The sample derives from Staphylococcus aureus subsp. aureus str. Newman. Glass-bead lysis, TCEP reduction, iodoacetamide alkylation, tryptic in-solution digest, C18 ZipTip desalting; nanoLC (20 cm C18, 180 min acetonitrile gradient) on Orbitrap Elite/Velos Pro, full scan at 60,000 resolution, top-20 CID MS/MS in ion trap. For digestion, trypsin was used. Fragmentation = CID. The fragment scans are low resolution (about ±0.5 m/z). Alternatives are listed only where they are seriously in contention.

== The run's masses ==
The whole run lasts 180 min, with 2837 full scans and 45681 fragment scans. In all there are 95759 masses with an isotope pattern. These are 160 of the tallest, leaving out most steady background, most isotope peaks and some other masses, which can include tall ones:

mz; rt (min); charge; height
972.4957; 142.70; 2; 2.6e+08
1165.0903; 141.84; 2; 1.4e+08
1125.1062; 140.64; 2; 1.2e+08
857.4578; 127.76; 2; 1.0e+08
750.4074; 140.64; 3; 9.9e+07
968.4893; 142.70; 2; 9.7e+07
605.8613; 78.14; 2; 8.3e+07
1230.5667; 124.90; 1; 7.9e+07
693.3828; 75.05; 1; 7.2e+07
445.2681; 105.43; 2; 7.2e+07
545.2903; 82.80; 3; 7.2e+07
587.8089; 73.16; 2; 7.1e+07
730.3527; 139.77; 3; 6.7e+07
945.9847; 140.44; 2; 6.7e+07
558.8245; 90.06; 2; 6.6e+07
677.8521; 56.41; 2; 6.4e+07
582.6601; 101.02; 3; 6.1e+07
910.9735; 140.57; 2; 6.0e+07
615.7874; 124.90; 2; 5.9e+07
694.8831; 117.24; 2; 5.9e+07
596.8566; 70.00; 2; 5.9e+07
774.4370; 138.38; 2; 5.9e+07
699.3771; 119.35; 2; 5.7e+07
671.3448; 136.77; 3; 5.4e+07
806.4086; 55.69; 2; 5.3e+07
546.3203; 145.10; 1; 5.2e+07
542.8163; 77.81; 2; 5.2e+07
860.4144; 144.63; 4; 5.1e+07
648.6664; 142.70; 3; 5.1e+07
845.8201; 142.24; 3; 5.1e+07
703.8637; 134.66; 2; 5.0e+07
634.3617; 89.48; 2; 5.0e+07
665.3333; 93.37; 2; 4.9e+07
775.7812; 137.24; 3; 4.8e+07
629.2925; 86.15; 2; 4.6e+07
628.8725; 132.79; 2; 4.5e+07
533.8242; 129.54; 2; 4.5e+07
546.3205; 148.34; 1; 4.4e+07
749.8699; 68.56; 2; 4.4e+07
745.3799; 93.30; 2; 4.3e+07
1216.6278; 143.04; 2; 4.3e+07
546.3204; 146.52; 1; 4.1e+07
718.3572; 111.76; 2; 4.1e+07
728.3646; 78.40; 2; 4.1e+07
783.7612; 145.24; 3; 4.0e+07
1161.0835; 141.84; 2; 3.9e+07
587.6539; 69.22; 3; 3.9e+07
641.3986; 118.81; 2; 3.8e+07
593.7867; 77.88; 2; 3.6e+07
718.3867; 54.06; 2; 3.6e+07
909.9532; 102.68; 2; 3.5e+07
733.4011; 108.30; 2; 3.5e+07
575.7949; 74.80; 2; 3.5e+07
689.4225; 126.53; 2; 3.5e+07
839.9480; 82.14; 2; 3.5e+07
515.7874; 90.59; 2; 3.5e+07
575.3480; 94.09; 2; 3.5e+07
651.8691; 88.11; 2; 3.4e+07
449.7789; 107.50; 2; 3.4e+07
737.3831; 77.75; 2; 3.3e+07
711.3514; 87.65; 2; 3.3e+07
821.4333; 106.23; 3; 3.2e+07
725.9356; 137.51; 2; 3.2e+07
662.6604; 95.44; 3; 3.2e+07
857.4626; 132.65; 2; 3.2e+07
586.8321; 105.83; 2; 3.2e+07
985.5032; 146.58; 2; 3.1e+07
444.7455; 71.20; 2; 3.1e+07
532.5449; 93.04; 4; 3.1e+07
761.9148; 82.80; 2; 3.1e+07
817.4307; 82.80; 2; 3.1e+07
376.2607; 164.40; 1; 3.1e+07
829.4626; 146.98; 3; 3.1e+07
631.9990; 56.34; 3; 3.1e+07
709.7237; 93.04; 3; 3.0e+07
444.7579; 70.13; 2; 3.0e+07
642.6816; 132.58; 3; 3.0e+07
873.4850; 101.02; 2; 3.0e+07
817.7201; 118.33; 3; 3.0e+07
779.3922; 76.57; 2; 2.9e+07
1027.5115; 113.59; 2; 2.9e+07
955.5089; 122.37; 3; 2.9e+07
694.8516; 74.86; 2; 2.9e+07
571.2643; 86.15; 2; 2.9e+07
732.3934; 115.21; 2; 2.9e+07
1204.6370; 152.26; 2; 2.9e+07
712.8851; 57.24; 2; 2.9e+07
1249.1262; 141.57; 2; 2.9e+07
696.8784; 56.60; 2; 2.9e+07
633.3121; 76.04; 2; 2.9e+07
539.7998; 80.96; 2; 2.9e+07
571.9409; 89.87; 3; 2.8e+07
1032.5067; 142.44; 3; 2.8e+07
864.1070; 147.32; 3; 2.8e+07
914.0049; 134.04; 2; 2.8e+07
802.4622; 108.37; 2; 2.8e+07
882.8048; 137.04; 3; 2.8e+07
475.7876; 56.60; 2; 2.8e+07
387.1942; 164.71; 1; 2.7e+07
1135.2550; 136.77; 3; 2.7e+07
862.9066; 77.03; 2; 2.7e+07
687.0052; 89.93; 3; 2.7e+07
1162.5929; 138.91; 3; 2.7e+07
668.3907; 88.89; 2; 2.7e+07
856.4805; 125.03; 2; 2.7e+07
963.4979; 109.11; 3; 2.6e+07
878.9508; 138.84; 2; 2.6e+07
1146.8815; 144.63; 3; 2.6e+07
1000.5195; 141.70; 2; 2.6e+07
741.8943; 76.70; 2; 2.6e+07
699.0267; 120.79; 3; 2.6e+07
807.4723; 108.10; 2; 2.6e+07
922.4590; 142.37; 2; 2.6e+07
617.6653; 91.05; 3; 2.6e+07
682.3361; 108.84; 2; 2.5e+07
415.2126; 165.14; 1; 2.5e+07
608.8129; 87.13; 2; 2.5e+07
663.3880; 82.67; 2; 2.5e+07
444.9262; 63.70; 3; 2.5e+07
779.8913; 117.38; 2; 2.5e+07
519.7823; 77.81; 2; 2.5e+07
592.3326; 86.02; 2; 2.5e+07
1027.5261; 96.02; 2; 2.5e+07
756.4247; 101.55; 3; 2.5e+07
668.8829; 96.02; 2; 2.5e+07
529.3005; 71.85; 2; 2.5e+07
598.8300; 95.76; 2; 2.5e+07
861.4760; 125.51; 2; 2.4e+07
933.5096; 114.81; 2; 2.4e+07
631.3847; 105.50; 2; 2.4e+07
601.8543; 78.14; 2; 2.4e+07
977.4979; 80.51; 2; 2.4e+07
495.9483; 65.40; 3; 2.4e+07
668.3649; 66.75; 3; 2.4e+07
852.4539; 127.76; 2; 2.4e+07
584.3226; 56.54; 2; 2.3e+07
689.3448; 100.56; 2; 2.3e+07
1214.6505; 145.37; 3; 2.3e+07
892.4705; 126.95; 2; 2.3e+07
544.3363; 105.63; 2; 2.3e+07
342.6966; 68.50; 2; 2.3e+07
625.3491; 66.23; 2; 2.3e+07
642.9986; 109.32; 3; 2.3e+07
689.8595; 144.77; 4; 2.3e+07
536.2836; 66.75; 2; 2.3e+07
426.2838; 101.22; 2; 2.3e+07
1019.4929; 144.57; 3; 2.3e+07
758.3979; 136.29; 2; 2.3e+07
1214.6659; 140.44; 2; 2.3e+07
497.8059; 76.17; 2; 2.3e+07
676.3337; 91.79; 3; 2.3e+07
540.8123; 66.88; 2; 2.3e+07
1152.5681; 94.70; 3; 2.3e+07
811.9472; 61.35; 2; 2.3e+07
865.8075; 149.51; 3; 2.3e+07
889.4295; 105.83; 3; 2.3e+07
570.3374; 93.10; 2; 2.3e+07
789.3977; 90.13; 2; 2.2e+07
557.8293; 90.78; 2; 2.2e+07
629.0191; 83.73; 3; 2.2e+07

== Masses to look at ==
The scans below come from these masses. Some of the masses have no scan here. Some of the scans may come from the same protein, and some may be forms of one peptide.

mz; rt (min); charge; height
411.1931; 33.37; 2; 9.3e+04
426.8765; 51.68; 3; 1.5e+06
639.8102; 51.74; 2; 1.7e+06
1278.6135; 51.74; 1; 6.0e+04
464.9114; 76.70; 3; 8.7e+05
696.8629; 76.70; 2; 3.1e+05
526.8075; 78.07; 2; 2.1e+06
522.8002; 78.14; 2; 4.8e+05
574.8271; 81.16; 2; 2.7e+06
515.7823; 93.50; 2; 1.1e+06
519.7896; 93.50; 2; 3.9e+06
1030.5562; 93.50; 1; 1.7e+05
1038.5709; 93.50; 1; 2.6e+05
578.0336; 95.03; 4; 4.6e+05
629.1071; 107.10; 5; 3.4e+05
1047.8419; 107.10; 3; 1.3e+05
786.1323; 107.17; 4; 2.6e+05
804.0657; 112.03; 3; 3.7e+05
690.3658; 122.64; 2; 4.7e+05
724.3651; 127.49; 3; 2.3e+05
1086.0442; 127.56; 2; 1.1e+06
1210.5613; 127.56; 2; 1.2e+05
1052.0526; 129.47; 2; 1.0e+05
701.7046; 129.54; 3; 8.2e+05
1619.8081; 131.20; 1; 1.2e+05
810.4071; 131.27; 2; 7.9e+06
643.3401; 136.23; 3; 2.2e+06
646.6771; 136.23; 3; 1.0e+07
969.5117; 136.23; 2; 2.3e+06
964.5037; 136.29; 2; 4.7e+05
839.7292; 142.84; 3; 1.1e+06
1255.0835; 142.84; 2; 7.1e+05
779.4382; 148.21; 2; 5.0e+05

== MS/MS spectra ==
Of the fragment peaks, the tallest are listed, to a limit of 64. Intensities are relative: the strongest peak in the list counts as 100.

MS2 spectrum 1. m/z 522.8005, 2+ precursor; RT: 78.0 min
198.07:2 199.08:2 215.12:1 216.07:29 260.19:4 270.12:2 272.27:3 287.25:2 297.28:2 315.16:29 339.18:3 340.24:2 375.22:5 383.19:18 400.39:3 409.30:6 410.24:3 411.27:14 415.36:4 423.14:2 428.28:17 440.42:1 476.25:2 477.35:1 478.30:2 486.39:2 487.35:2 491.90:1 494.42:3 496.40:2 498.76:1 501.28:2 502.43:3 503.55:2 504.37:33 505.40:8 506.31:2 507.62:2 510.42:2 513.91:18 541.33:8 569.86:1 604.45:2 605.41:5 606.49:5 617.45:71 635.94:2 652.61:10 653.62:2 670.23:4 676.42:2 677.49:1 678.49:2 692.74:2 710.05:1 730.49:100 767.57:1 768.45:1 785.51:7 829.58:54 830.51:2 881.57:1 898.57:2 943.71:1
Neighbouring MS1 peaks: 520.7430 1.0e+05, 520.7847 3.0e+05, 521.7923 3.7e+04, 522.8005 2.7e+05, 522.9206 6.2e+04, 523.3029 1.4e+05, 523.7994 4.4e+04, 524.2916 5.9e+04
Explained peaks:
199.08  b2-NH3
216.07  b2
260.19  y2
287.25  a3
315.16  b3
375.22  y3
411.27  b4-NH3
415.36  y7++
428.28  b4
486.39  y4-H2O
504.37  y4
505.40  y4 isotope
513.91  parent-H2O++
541.33  b5
617.45  y5
730.49  y6
785.51  b7
829.58  y7
830.51  y7 isotope
Suggested sequence: TNVLIEDLK
Conf.: high
Next best: none in contention
Protein: Tyrosine--tRNA ligase (tyrS, A6QHR2)

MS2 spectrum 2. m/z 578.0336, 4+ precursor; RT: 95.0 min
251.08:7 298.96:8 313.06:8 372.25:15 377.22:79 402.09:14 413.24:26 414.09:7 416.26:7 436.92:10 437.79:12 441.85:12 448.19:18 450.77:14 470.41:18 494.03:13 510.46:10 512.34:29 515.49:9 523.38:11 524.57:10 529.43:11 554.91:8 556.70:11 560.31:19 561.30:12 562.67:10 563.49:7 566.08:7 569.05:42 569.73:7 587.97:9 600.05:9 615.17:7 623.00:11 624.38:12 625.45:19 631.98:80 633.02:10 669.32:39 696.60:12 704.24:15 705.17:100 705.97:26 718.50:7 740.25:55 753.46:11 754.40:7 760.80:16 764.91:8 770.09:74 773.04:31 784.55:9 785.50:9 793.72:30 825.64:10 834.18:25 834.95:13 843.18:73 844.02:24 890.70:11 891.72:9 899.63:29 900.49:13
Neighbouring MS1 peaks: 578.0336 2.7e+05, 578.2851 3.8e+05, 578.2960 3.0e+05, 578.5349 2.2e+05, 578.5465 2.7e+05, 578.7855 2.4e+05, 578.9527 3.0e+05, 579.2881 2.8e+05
Explained peaks:
413.24  y3
414.09  y3 isotope
450.77  b7++
512.34  y4
624.38  b5
625.45  y5
631.98  y12++
705.17  y13++
753.46  b6-H2O
770.09  y14++
784.55  b14-H2O++
793.72  b14++
843.18  b15++
899.63  b16++
Suggested sequence: QMHNIFEFGTDHGAVLVNNR(+10)
Conf.: high
Next best: none in contention
Protein: Tyrosine--tRNA ligase (tyrS, A6QHR2)

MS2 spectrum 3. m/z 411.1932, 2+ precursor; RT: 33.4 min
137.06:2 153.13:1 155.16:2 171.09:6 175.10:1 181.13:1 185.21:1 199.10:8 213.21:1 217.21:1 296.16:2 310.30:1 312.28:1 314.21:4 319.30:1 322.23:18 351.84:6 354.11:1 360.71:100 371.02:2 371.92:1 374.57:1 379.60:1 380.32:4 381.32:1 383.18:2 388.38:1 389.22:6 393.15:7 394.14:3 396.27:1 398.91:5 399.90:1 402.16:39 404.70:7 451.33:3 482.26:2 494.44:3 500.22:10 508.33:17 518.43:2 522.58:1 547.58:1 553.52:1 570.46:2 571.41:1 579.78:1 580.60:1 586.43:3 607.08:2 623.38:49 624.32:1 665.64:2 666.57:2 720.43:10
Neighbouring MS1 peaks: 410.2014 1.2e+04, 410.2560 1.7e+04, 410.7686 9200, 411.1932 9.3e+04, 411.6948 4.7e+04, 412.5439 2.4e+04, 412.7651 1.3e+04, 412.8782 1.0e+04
Explained peaks:
171.09  a2
199.10  b2
314.21  b3
322.23  y2
351.84  y6-H2O++
360.71  y6++
402.16  parent-H2O++
451.33  y3
482.26  b5-H2O
500.22  b5
508.33  y4
623.38  y5
624.32  y5 isotope
720.43  y6
Suggested sequence: TPDGEFR
Conf.: high
Next best: none in contention
Protein: Putative septation protein SpoVG (spoVG, A6QEF1)

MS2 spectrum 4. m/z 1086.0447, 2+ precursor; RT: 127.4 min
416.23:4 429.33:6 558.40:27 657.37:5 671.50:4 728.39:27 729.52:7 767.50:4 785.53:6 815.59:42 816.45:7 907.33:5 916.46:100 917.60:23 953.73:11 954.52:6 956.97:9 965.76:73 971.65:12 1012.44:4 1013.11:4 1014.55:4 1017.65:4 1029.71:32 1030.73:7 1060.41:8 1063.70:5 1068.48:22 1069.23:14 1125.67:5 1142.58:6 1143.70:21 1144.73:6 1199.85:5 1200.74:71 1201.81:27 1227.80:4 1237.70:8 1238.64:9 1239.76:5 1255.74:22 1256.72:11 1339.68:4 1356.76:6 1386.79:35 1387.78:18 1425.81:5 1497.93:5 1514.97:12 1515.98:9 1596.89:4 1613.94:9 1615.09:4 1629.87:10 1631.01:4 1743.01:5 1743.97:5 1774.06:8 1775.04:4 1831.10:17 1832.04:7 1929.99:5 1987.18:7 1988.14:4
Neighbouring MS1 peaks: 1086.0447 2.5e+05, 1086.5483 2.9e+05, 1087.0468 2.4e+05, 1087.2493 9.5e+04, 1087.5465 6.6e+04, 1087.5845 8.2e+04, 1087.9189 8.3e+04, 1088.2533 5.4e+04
Explained peaks:
429.33  y3
558.40  y4
657.37  b7
671.50  y5
728.39  y6
729.52  y6 isotope
767.50  b8-H2O
785.53  b8
815.59  y7
816.45  y7 isotope
916.46  y8
917.60  y8 isotope
965.76  y18++
971.65  b9
1029.71  y9
1030.73  y9 isotope
1142.58  b11
1143.70  y10
1144.73  y10 isotope
1200.74  y11
1201.81  y11 isotope
1227.80  a12
1237.70  b12-H2O
1238.64  b12-NH3
1239.76  b12-NH3 isotope
1255.74  b12
1256.72  b12 isotope
1339.68  b13-NH3
1356.76  b13
1386.79  y12
1387.78  y12 isotope
1425.81  b14-H2O
1497.93  y13-NH3
1514.97  y13
1515.98  y13 isotope
1596.89  b16-NH3
1613.94  b16
1615.09  b16 isotope
1629.87  y14
1631.01  y14 isotope
1743.01  b17
1743.97  b17 isotope
1774.06  y16
1775.04  y16 isotope
1831.10  y17
1832.04  y17 isotope
1929.99  y18
1987.18  b19
1988.14  b19 isotope
Suggested sequence: IQVGGSDQWGNITSGIELMR(+10)
Conf.: high
Next best: none in contention
Protein: Tyrosine--tRNA ligase (tyrS, A6QHR2)

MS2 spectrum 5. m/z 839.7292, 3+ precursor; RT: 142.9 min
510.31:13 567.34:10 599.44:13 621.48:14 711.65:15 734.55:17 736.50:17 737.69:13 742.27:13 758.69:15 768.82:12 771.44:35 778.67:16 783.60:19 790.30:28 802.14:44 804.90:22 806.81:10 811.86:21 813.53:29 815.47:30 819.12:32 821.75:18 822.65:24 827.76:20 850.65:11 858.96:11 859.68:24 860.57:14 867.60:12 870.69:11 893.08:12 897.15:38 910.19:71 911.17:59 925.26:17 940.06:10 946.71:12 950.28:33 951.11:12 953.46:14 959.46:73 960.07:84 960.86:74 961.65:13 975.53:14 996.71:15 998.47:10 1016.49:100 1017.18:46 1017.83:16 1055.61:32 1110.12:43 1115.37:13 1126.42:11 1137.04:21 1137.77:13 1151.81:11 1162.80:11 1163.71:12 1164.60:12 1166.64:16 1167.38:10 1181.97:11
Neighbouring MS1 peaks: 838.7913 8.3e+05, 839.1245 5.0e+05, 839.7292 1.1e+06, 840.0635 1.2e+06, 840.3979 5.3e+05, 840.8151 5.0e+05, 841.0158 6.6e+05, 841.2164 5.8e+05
Explained peaks:
813.53  y7
815.47  y13++
897.15  y14++
998.47  b8-H2O
1016.49  b8
1055.61  y9
1163.71  b9
Suggested sequence: TSPYEFYQFWINQSDEDVIK(+8)
Conf.: low
Next best: none in contention
Protein: Tyrosine--tRNA ligase (tyrS, A6QHR2), if the peptide is right

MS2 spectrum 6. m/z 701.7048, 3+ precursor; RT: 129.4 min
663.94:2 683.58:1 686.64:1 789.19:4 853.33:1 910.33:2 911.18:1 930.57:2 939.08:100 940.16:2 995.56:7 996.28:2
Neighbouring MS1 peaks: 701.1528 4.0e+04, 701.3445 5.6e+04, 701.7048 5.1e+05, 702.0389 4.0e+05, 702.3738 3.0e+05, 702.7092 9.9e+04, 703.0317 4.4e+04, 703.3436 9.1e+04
Explained peaks:
789.19  y13++
939.08  y16++
995.56  y17++
Suggested sequence: IIGNEFVYVFDDEASK(+8)LK(+8)
Conf.: fairly high
Next best: none in contention
Protein: GMP synthase [glutamine-hydrolyzing] (guaA, A6QE71)

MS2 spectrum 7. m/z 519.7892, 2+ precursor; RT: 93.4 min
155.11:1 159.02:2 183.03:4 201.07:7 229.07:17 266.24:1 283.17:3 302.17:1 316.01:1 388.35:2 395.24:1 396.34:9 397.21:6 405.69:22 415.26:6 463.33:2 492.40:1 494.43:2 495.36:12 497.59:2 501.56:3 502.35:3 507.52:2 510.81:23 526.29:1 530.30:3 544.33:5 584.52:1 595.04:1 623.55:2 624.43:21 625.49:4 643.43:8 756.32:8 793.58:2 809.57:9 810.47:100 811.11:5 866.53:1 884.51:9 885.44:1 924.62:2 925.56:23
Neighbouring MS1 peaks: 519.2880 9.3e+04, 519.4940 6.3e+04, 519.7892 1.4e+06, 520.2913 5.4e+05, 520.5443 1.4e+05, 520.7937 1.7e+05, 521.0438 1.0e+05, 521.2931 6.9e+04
Explained peaks:
159.02  immonium W
201.07  a2
229.07  b2
283.17  y2
396.34  y3
405.69  y6++
415.26  b3
495.36  y4
510.81  parent-H2O++
526.29  b4-H2O
544.33  b4
624.43  y5
643.43  b5
756.32  b6
793.58  y6-NH3
810.47  y6
866.53  b7-H2O
884.51  b7
885.44  b7 isotope
925.56  y7
Suggested sequence: IDWEVLQK(+8)
Conf.: high
Next best: none in contention
Protein: GMP synthase [glutamine-hydrolyzing] (guaA, A6QE71)

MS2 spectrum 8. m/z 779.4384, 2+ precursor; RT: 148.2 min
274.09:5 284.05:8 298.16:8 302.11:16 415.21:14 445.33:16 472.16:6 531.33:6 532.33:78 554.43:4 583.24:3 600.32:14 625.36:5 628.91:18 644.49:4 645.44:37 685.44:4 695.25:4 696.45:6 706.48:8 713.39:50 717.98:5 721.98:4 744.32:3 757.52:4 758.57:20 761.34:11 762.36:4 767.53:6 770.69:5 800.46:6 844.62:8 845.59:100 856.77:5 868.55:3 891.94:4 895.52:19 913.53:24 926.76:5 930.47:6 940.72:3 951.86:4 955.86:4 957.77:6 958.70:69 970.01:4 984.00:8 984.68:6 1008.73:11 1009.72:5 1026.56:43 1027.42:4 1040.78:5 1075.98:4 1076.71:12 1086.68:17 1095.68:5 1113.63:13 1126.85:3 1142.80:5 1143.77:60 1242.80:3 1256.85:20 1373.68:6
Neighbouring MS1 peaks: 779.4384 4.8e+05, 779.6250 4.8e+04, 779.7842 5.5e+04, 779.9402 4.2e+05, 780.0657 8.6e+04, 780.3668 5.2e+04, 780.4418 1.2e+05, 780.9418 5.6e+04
Explained peaks:
274.09  a2
284.05  b2-H2O
298.16  y2
302.11  b2
415.21  b3
445.33  y3
472.16  b4
532.33  y4
583.24  b5-NH3
600.32  b5
628.91  y11++
645.44  y5
685.44  a6
696.45  b6-NH3
713.39  b6
721.98  y12++
758.57  y6
800.46  b7
845.59  y7
895.52  b8-H2O
913.53  b8
940.72  y8-H2O
958.70  y8
1008.73  b9-H2O
1026.56  b9
1027.42  b9 isotope
1086.68  y9
1095.68  b10-H2O
1113.63  b10
1143.77  y10
1242.80  b11-H2O
1256.85  y11
1373.68  b12
Suggested sequence: DWLGQISLISFLR(+10)
Conf.: high
Next best: none in contention
Protein: Tyrosine--tRNA ligase (tyrS, A6QHR2)

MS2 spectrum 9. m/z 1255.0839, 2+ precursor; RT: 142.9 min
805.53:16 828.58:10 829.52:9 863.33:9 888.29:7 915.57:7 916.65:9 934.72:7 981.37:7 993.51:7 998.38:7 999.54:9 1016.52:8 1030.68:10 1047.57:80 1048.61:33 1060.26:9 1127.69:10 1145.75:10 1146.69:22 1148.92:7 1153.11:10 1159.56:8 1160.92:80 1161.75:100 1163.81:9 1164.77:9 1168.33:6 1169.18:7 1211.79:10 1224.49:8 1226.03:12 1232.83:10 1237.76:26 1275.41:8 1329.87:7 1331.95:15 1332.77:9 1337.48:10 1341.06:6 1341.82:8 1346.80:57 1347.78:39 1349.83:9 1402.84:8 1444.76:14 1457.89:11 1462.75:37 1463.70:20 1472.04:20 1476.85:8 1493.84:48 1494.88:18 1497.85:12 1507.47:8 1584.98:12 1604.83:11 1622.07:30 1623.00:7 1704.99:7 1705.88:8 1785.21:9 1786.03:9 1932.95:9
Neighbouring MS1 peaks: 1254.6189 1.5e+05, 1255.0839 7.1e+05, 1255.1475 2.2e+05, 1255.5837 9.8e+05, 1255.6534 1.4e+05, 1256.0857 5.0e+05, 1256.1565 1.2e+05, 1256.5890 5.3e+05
Explained peaks:
805.53  y7
915.57  y8-H2O
999.54  b8-NH3
1016.52  b8
1047.57  y9
1048.61  y9 isotope
1145.75  b9-H2O
1146.69  b9-NH3
1160.92  y10 or y18++
1329.87  y11-NH3
1346.80  y11
1347.78  y11 isotope
1349.83  b10
1444.76  b11-H2O
1462.75  b11
1463.70  b11 isotope
1476.85  y12-NH3
1493.84  y12
1494.88  y12 isotope
1604.83  y13-NH3
1704.99  b13
1705.88  b13 isotope
Suggested sequence: TSPYEFYQFWINQSDEDVIK
Conf.: fairly high
Next best: none in contention
Protein: Tyrosine--tRNA ligase (tyrS, A6QHR2)

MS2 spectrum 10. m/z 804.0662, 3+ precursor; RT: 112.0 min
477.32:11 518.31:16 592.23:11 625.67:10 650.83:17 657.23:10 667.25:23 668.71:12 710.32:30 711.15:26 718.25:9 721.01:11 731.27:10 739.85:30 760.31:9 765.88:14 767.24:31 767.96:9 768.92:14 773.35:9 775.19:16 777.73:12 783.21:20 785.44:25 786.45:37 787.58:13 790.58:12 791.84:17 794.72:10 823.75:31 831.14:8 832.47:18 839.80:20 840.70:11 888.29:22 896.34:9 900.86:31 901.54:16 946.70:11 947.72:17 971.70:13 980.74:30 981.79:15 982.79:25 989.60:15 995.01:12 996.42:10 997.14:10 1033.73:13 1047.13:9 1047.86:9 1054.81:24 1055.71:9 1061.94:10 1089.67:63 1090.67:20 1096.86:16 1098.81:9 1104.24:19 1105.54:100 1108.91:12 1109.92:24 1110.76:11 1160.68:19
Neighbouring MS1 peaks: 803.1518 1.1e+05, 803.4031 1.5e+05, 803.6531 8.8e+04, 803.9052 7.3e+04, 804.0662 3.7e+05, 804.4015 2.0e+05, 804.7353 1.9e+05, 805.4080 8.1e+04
Explained peaks:
650.83  b11++
832.47  y7
980.74  y16++ or b17-H2O++
989.60  b17++
1061.94  y17++
1105.54  y18++
Suggested sequence: SISYNEIEK(+8)IDYDGQTIMFK(+8)
Conf.: fairly high
Next best: none in contention
Protein: YokE-like PH domain-containing protein (NWMN_2196, A0A0H3KIA8)

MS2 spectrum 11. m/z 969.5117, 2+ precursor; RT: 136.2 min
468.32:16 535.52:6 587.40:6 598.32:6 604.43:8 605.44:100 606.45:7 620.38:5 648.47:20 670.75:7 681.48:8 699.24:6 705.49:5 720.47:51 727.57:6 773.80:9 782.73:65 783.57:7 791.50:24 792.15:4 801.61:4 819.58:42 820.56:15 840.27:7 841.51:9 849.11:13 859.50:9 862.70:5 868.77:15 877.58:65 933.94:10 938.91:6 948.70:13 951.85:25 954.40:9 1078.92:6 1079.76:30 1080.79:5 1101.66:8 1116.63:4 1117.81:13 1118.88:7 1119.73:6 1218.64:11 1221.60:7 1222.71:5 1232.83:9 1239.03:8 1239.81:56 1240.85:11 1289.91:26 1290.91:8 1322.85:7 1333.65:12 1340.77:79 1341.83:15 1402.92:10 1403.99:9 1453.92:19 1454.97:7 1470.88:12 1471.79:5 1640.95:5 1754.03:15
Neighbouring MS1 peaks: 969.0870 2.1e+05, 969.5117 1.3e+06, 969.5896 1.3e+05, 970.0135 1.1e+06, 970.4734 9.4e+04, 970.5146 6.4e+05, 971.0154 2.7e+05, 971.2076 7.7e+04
Explained peaks:
468.32  b5-NH3
587.40  y5-H2O
598.32  b6
605.44  y5
606.45  y5 isotope
620.38  y10++
681.48  b7-H2O
720.47  y6
782.73  y13-H2O++
791.50  y13++
801.61  y7-H2O
819.58  y7
820.56  y7 isotope
841.51  b8-H2O
849.11  y14++
859.50  b8
868.77  y15-H2O++ or b16-H2O++
877.58  y15++ or b16++
948.70  y8-H2O
1079.76  y9
1080.79  y9 isotope
1101.66  b10-H2O
1218.64  b11
1221.60  y10-H2O
1239.81  y10
1240.85  y10 isotope
1322.85  y11-H2O
1333.65  b12
1340.77  y11
1341.83  y11 isotope
1453.92  y12
1454.97  y12 isotope
1470.88  b13
1471.79  b13 isotope
1640.95  b15
1754.03  y15 or b16
Suggested sequence: AIGDQLTC(cam)IFVDHGLLR(+10)
Conf.: high
Next best: none in contention
Protein: GMP synthase [glutamine-hydrolyzing] (guaA, A6QE71)

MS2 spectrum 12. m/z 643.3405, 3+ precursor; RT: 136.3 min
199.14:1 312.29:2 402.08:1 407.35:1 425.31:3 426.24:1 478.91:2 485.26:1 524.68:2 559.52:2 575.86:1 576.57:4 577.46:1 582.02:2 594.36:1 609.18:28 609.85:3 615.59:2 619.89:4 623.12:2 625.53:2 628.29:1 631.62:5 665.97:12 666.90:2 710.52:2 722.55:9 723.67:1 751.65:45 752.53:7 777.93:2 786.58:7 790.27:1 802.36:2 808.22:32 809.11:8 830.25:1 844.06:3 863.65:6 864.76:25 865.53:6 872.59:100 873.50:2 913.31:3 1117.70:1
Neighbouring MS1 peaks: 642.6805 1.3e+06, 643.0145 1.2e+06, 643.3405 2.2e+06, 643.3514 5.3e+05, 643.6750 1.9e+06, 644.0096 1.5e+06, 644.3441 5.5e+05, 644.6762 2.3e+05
Compared with scan 11, this peptide measures about 10.01 Da lighter. Shifted by that mass, divided by the ion's charge: that scan's y6 to 710.52, y13++ to 786.58, y14++ to 844.06.
Explained peaks:
582.02  y15+++
609.85  b11++
619.89  y16+++
665.97  y11++
710.52  y6
722.55  y12++
786.58  y13++
844.06  y14++
863.65  y15-H2O++
872.59  y15++
Suggested sequence: AIGDQLTC(cam)IFVDHGLLR
Conf.: high
Next best: none in contention
Protein: GMP synthase [glutamine-hydrolyzing] (guaA, A6QE71)

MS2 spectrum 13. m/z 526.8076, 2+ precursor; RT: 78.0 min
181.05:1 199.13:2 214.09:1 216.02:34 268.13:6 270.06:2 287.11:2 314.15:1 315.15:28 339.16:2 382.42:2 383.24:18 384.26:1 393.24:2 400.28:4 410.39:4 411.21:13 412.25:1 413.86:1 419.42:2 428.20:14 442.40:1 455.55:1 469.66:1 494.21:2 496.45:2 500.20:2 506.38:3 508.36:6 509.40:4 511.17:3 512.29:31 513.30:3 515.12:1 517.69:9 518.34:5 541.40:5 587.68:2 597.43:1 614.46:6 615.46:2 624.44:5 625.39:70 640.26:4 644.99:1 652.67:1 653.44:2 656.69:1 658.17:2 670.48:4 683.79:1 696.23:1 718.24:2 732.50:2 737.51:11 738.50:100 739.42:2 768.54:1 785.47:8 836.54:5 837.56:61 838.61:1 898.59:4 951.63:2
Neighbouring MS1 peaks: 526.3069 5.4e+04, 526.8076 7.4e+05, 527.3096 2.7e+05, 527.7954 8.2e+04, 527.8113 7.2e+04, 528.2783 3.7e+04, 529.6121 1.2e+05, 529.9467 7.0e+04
Against scan 1, the neutral mass is about 8.01 Da heavier. Shared peaks include scan 1's b2, b3, b4, b5 and b7. Moved by the same mass: scan 1's y2 to 268.13, y3 to 383.24, y4 to 512.29, y5 to 625.39, y6 to 738.50.
Explained peaks:
216.02  b2
268.13  y2
287.11  a3
315.15  b3
383.24  y3
384.26  y3 isotope
400.28  a4
411.21  b4-NH3
412.25  b4-NH3 isotope
428.20  b4
512.29  y4
513.30  y4 isotope
517.69  parent-H2O++
541.40  b5
625.39  y5
653.44  b6-NH3
670.48  b6
738.50  y6
739.42  y6 isotope
785.47  b7
837.56  y7
838.61  y7 isotope
898.59  b8
951.63  y8
Suggested sequence: TNVLIEDLK(+8)
Conf.: high
Next best: none in contention
Protein: Tyrosine--tRNA ligase (tyrS, A6QHR2)

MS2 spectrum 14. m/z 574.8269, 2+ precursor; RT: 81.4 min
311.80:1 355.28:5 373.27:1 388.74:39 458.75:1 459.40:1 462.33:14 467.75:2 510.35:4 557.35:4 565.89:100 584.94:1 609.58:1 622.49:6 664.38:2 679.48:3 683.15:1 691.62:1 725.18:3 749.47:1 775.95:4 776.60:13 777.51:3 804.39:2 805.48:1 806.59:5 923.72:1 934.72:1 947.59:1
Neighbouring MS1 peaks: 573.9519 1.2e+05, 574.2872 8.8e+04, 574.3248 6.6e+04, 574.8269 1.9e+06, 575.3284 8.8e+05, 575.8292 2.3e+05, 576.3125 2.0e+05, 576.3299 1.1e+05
Explained peaks:
388.74  y8++
462.33  y9++
510.35  b5-NH3
565.89  parent-H2O++
622.49  y6
679.48  y7
776.60  y8
Suggested sequence: QPFPGPGLGIR(+10)
Conf.: high
Next best: none in contention
Protein: GMP synthase [glutamine-hydrolyzing] (guaA, A6QE71)

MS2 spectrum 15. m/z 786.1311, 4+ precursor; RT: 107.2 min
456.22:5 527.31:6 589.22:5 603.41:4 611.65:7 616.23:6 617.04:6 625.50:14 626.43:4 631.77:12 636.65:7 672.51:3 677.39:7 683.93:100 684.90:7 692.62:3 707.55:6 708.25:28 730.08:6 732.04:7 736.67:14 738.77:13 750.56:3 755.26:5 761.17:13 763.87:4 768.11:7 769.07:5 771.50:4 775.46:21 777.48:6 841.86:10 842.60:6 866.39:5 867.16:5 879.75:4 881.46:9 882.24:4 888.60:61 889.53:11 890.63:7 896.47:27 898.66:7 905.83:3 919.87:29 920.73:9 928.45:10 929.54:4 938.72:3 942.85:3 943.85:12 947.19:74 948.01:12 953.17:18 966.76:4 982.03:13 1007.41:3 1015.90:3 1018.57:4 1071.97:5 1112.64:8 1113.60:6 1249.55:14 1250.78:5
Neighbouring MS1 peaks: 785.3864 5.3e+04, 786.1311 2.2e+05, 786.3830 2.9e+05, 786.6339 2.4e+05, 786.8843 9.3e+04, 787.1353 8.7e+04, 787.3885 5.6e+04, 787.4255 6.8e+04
Explained peaks:
456.22  y4
625.50  b11++
631.77  y16+++
683.93  y11++
738.77  y19+++
841.86  y14++
888.60  b16++
896.47  b23+++
898.66  y15++
919.87  b24+++
928.45  b8
929.54  b8 isotope
943.85  y24+++
947.19  y16++
953.17  b25+++
982.03  y25+++
1112.64  b10
1113.60  b10 isotope
1249.55  b11
Suggested sequence: TPDGEFR(+10)DIAHPINSDMR(+10)QEIQDAVMK(+8)
Conf.: high
Next best: none in contention
Protein: Putative septation protein SpoVG (spoVG, A6QEF1)

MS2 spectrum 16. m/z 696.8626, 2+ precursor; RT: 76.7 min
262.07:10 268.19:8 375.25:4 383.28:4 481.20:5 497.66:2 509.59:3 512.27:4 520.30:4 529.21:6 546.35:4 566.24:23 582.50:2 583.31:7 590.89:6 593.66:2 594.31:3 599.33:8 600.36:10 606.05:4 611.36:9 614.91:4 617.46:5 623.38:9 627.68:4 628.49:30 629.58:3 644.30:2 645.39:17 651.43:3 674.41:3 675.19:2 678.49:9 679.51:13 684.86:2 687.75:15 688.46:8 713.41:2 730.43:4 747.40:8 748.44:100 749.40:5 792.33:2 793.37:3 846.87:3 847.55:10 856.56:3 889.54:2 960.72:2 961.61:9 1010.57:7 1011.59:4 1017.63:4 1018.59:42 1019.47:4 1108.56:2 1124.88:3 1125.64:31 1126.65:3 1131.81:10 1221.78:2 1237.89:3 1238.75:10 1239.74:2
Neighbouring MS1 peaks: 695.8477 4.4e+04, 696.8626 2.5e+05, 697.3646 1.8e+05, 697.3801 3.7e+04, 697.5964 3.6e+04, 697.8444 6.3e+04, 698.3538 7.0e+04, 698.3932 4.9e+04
Explained peaks:
262.07  b2
268.19  y2
375.25  b3
383.28  y3
520.30  y4
546.35  b5
566.24  y10++
617.46  a6
623.38  y11++
645.39  b6
651.43  y5
687.75  parent-H2O++
730.43  y6-H2O
748.44  y6
749.40  y6 isotope
847.55  y7
856.56  b8-NH3
961.61  y8
1010.57  b9
1011.59  b9 isotope
1018.59  y9
1019.47  y9 isotope
1108.56  b10-NH3
1125.64  b10
1126.65  b10 isotope
1131.81  y10
1238.75  b11
1239.74  b11 isotope
Suggested sequence: FNIGNVPMHDIK(+8)
Conf.: high
Next best: none in contention
Protein: YokE-like PH domain-containing protein (NWMN_2196, A0A0H3KIA8)

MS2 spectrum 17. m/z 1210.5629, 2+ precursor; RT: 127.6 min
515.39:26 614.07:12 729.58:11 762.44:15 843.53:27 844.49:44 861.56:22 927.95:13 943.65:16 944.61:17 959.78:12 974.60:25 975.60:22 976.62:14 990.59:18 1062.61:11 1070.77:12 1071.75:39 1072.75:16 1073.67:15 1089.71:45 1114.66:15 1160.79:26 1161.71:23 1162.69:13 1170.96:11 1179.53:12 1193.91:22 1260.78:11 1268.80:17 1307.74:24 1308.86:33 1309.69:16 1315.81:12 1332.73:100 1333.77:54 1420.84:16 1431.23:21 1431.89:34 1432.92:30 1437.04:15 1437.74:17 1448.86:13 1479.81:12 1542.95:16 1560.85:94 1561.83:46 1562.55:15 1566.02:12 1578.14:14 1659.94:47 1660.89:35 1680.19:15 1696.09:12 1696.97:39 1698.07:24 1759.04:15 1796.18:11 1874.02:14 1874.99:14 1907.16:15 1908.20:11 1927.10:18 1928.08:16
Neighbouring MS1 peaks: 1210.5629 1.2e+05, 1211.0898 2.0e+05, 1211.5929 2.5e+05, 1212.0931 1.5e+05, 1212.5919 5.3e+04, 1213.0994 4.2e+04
Explained peaks:
974.60  y8
1160.79  y10
1161.71  y10 isotope
1260.78  b11
1307.74  y11
1696.09  y14
Suggested sequence: K(+8)GEGDMVMEQFGEGFNMNIIR(+10)
Conf.: low
Next best: none in contention
Protein: GMP synthase [glutamine-hydrolyzing] (guaA, A6QE71), if the peptide is right

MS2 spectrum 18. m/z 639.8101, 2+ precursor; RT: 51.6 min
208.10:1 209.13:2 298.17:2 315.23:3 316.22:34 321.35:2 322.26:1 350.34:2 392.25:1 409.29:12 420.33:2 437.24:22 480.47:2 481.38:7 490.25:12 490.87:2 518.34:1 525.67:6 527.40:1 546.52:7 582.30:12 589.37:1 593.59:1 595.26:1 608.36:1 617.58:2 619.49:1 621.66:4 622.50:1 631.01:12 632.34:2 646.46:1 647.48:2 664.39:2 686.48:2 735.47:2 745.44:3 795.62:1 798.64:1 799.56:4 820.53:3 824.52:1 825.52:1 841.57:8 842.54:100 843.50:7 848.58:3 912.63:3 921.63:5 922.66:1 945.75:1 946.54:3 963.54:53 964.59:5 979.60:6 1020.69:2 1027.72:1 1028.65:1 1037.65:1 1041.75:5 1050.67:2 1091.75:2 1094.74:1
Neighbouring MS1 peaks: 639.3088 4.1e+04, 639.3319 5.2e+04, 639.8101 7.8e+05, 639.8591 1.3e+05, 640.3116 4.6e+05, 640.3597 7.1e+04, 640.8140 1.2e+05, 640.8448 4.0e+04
Explained peaks:
316.22  y2
409.29  a4
437.24  b4
490.25  y8++
582.30  y10++
631.01  parent-H2O++
632.34  y5
745.44  y6
820.53  a8
842.54  y7
843.50  y7 isotope
848.58  b8
946.54  b9-NH3
963.54  b9
964.59  b9 isotope
979.60  y8
1050.67  y9
Suggested sequence: DIAHPINSDMR(+10)
Conf.: high
Next best: none in contention
Protein: Putative septation protein SpoVG (spoVG, A6QEF1)

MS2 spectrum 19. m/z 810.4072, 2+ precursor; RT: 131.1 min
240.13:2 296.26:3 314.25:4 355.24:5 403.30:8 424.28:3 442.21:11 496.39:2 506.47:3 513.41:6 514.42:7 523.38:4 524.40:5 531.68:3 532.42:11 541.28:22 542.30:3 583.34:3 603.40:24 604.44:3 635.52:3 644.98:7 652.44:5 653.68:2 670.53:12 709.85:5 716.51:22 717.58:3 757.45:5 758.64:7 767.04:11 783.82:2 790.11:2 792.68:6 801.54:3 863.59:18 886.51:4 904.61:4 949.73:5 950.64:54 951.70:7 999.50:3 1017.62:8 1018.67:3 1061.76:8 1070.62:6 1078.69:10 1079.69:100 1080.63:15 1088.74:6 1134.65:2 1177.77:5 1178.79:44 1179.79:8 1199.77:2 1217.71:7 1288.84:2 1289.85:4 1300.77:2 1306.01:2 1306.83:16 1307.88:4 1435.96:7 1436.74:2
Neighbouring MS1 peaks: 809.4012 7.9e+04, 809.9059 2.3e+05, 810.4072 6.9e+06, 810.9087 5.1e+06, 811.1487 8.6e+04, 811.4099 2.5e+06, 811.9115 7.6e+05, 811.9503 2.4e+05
Explained peaks:
296.26  b3-H2O
314.25  b3
403.30  y3
424.28  b4-H2O
442.21  b4
513.41  a5
514.42  y4-H2O
523.38  b5-H2O
524.40  b5-NH3
532.42  y4
541.28  b5
542.30  b5 isotope
603.40  y5
604.44  y5 isotope
652.44  b6-H2O
670.53  b6
716.51  y6
717.58  y6 isotope
757.45  b7
767.04  y13++
801.54  parent-H2O++
863.59  y7
886.51  b8-H2O
904.61  b8
950.64  y8
951.70  y8 isotope
1017.62  b9
1018.67  b9 isotope
1061.76  y9-H2O
1070.62  b10-H2O
1079.69  y9
1080.63  y9 isotope
1088.74  b10
1178.79  y10
1179.79  y10 isotope
1199.77  b11-H2O
1217.71  b11
1288.84  y11-H2O
1289.85  y11-NH3
1300.77  b12-H2O
1306.83  y11
1307.88  y11 isotope
1435.96  y12
Suggested sequence: SPEQVESFLAETFK(+8)
Conf.: high
Next best: none in contention
Protein: Uncharacterized protein (NWMN_0774, A0A0H3K7P7)

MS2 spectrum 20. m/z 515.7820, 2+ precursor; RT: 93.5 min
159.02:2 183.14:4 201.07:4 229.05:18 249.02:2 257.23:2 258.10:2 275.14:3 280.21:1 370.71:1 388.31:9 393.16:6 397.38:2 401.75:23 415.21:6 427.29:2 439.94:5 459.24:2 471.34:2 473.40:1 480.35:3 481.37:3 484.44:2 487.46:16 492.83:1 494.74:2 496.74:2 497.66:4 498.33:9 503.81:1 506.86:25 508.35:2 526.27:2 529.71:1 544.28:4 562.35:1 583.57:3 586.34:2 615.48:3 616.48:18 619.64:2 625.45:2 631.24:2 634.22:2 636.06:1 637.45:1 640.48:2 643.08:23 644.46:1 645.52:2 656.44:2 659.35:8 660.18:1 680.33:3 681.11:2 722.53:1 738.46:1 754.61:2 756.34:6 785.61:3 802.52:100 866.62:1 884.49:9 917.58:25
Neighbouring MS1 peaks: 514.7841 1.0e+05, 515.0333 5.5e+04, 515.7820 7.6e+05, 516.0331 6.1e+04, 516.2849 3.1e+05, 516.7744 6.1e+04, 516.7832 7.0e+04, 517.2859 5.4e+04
Relative to scan 7, the neutral mass is about 8.01 Da lighter. The peaks in common include that scan's b2, b3, b4, b5, b6 and b7. Shifted by that mass: that scan's y2 to 275.14, y3 to 388.31, y4 to 487.46, y5 to 616.48, y6 to 802.52.
Explained peaks:
201.07  a2
229.05  b2
275.14  y2
388.31  y3
401.75  y6++
415.21  b3
487.46  y4
506.86  parent-H2O++
544.28  b4
616.48  y5
643.08  b5
756.34  b6
802.52  y6
884.49  b7
917.58  y7
Suggested sequence: IDWEVLQK
Conf.: high
Next best: none in contention
Protein: GMP synthase [glutamine-hydrolyzing] (guaA, A6QE71)

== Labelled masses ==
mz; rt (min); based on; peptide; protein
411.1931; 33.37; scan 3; TPDGEFR; spoVG
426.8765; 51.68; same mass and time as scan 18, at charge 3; DIAHPINSDMR(+10); spoVG
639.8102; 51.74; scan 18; DIAHPINSDMR(+10); spoVG
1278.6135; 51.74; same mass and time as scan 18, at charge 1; DIAHPINSDMR(+10); spoVG
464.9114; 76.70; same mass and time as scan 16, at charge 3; FNIGNVPMHDIK(+8); YokE-like PH domain-containing protein (A0A0H3KIA8)
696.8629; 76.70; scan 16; FNIGNVPMHDIK(+8); YokE-like PH domain-containing protein (A0A0H3KIA8)
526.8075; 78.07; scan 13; TNVLIEDLK(+8); tyrS
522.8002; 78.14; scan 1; TNVLIEDLK; tyrS
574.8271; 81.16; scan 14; QPFPGPGLGIR(+10); guaA
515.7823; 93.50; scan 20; IDWEVLQK; guaA
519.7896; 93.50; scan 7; IDWEVLQK(+8); guaA
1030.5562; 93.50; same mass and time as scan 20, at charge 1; IDWEVLQK; guaA
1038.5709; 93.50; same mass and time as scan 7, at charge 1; IDWEVLQK(+8); guaA
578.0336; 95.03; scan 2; QMHNIFEFGTDHGAVLVNNR(+10); tyrS
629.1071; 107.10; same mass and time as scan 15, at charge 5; TPDGEFR(+10)DIAHPINSDMR(+10)QEIQDAVMK(+8); spoVG
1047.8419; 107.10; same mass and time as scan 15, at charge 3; TPDGEFR(+10)DIAHPINSDMR(+10)QEIQDAVMK(+8); spoVG
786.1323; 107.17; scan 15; TPDGEFR(+10)DIAHPINSDMR(+10)QEIQDAVMK(+8); spoVG
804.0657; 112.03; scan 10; SISYNEIEK(+8)IDYDGQTIMFK(+8); YokE-like PH domain-containing protein (A0A0H3KIA8)
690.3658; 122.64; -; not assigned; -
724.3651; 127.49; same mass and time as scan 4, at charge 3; IQVGGSDQWGNITSGIELMR(+10); tyrS
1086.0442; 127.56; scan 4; IQVGGSDQWGNITSGIELMR(+10); tyrS
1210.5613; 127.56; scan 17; K(+8)GEGDMVMEQFGEGFNMNIIR(+10) (only a guess); guaA, if the peptide is right
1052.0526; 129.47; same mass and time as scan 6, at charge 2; IIGNEFVYVFDDEASK(+8)LK(+8); guaA
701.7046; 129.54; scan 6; IIGNEFVYVFDDEASK(+8)LK(+8); guaA
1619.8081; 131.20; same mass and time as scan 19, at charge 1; SPEQVESFLAETFK(+8); Uncharacterized protein (A0A0H3K7P7)
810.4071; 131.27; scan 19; SPEQVESFLAETFK(+8); Uncharacterized protein (A0A0H3K7P7)
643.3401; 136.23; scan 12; AIGDQLTC(cam)IFVDHGLLR; guaA
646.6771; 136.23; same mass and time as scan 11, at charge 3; AIGDQLTC(cam)IFVDHGLLR(+10); guaA
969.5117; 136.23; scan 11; AIGDQLTC(cam)IFVDHGLLR(+10); guaA
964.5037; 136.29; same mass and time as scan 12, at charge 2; AIGDQLTC(cam)IFVDHGLLR; guaA
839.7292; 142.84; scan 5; TSPYEFYQFWINQSDEDVIK(+8) (uncertain); tyrS, if the peptide is right
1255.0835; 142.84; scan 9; TSPYEFYQFWINQSDEDVIK; tyrS
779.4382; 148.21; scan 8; DWLGQISLISFLR(+10); tyrS

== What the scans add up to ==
- Scans 1, 2, 4, 8, 9 and 13: 5 peptides of Tyrosine--tRNA ligase (tyrS, A6QHR2). These scans cover residues 2-10, 106-138, 189-208 and 247-266 of its 420 residues. Scan 5 may belong here too.
- Scans 3, 15 and 18: 3 peptides of Putative septation protein SpoVG (spoVG, A6QEF1). These scans cover residues 52-78 of its 100 residues.
- Scans 6, 7, 11, 12, 14 and 20: 4 peptides of GMP synthase [glutamine-hydrolyzing] (guaA, A6QE71). These scans cover residues 241-257, 301-318, 389-399 and 476-483 of its 513 residues. Scan 17 may belong here too.
- Scans 10 and 16: 2 peptides of YokE-like PH domain-containing protein (NWMN_2196, A0A0H3KIA8). These scans cover residues 60-91 of its 108 residues.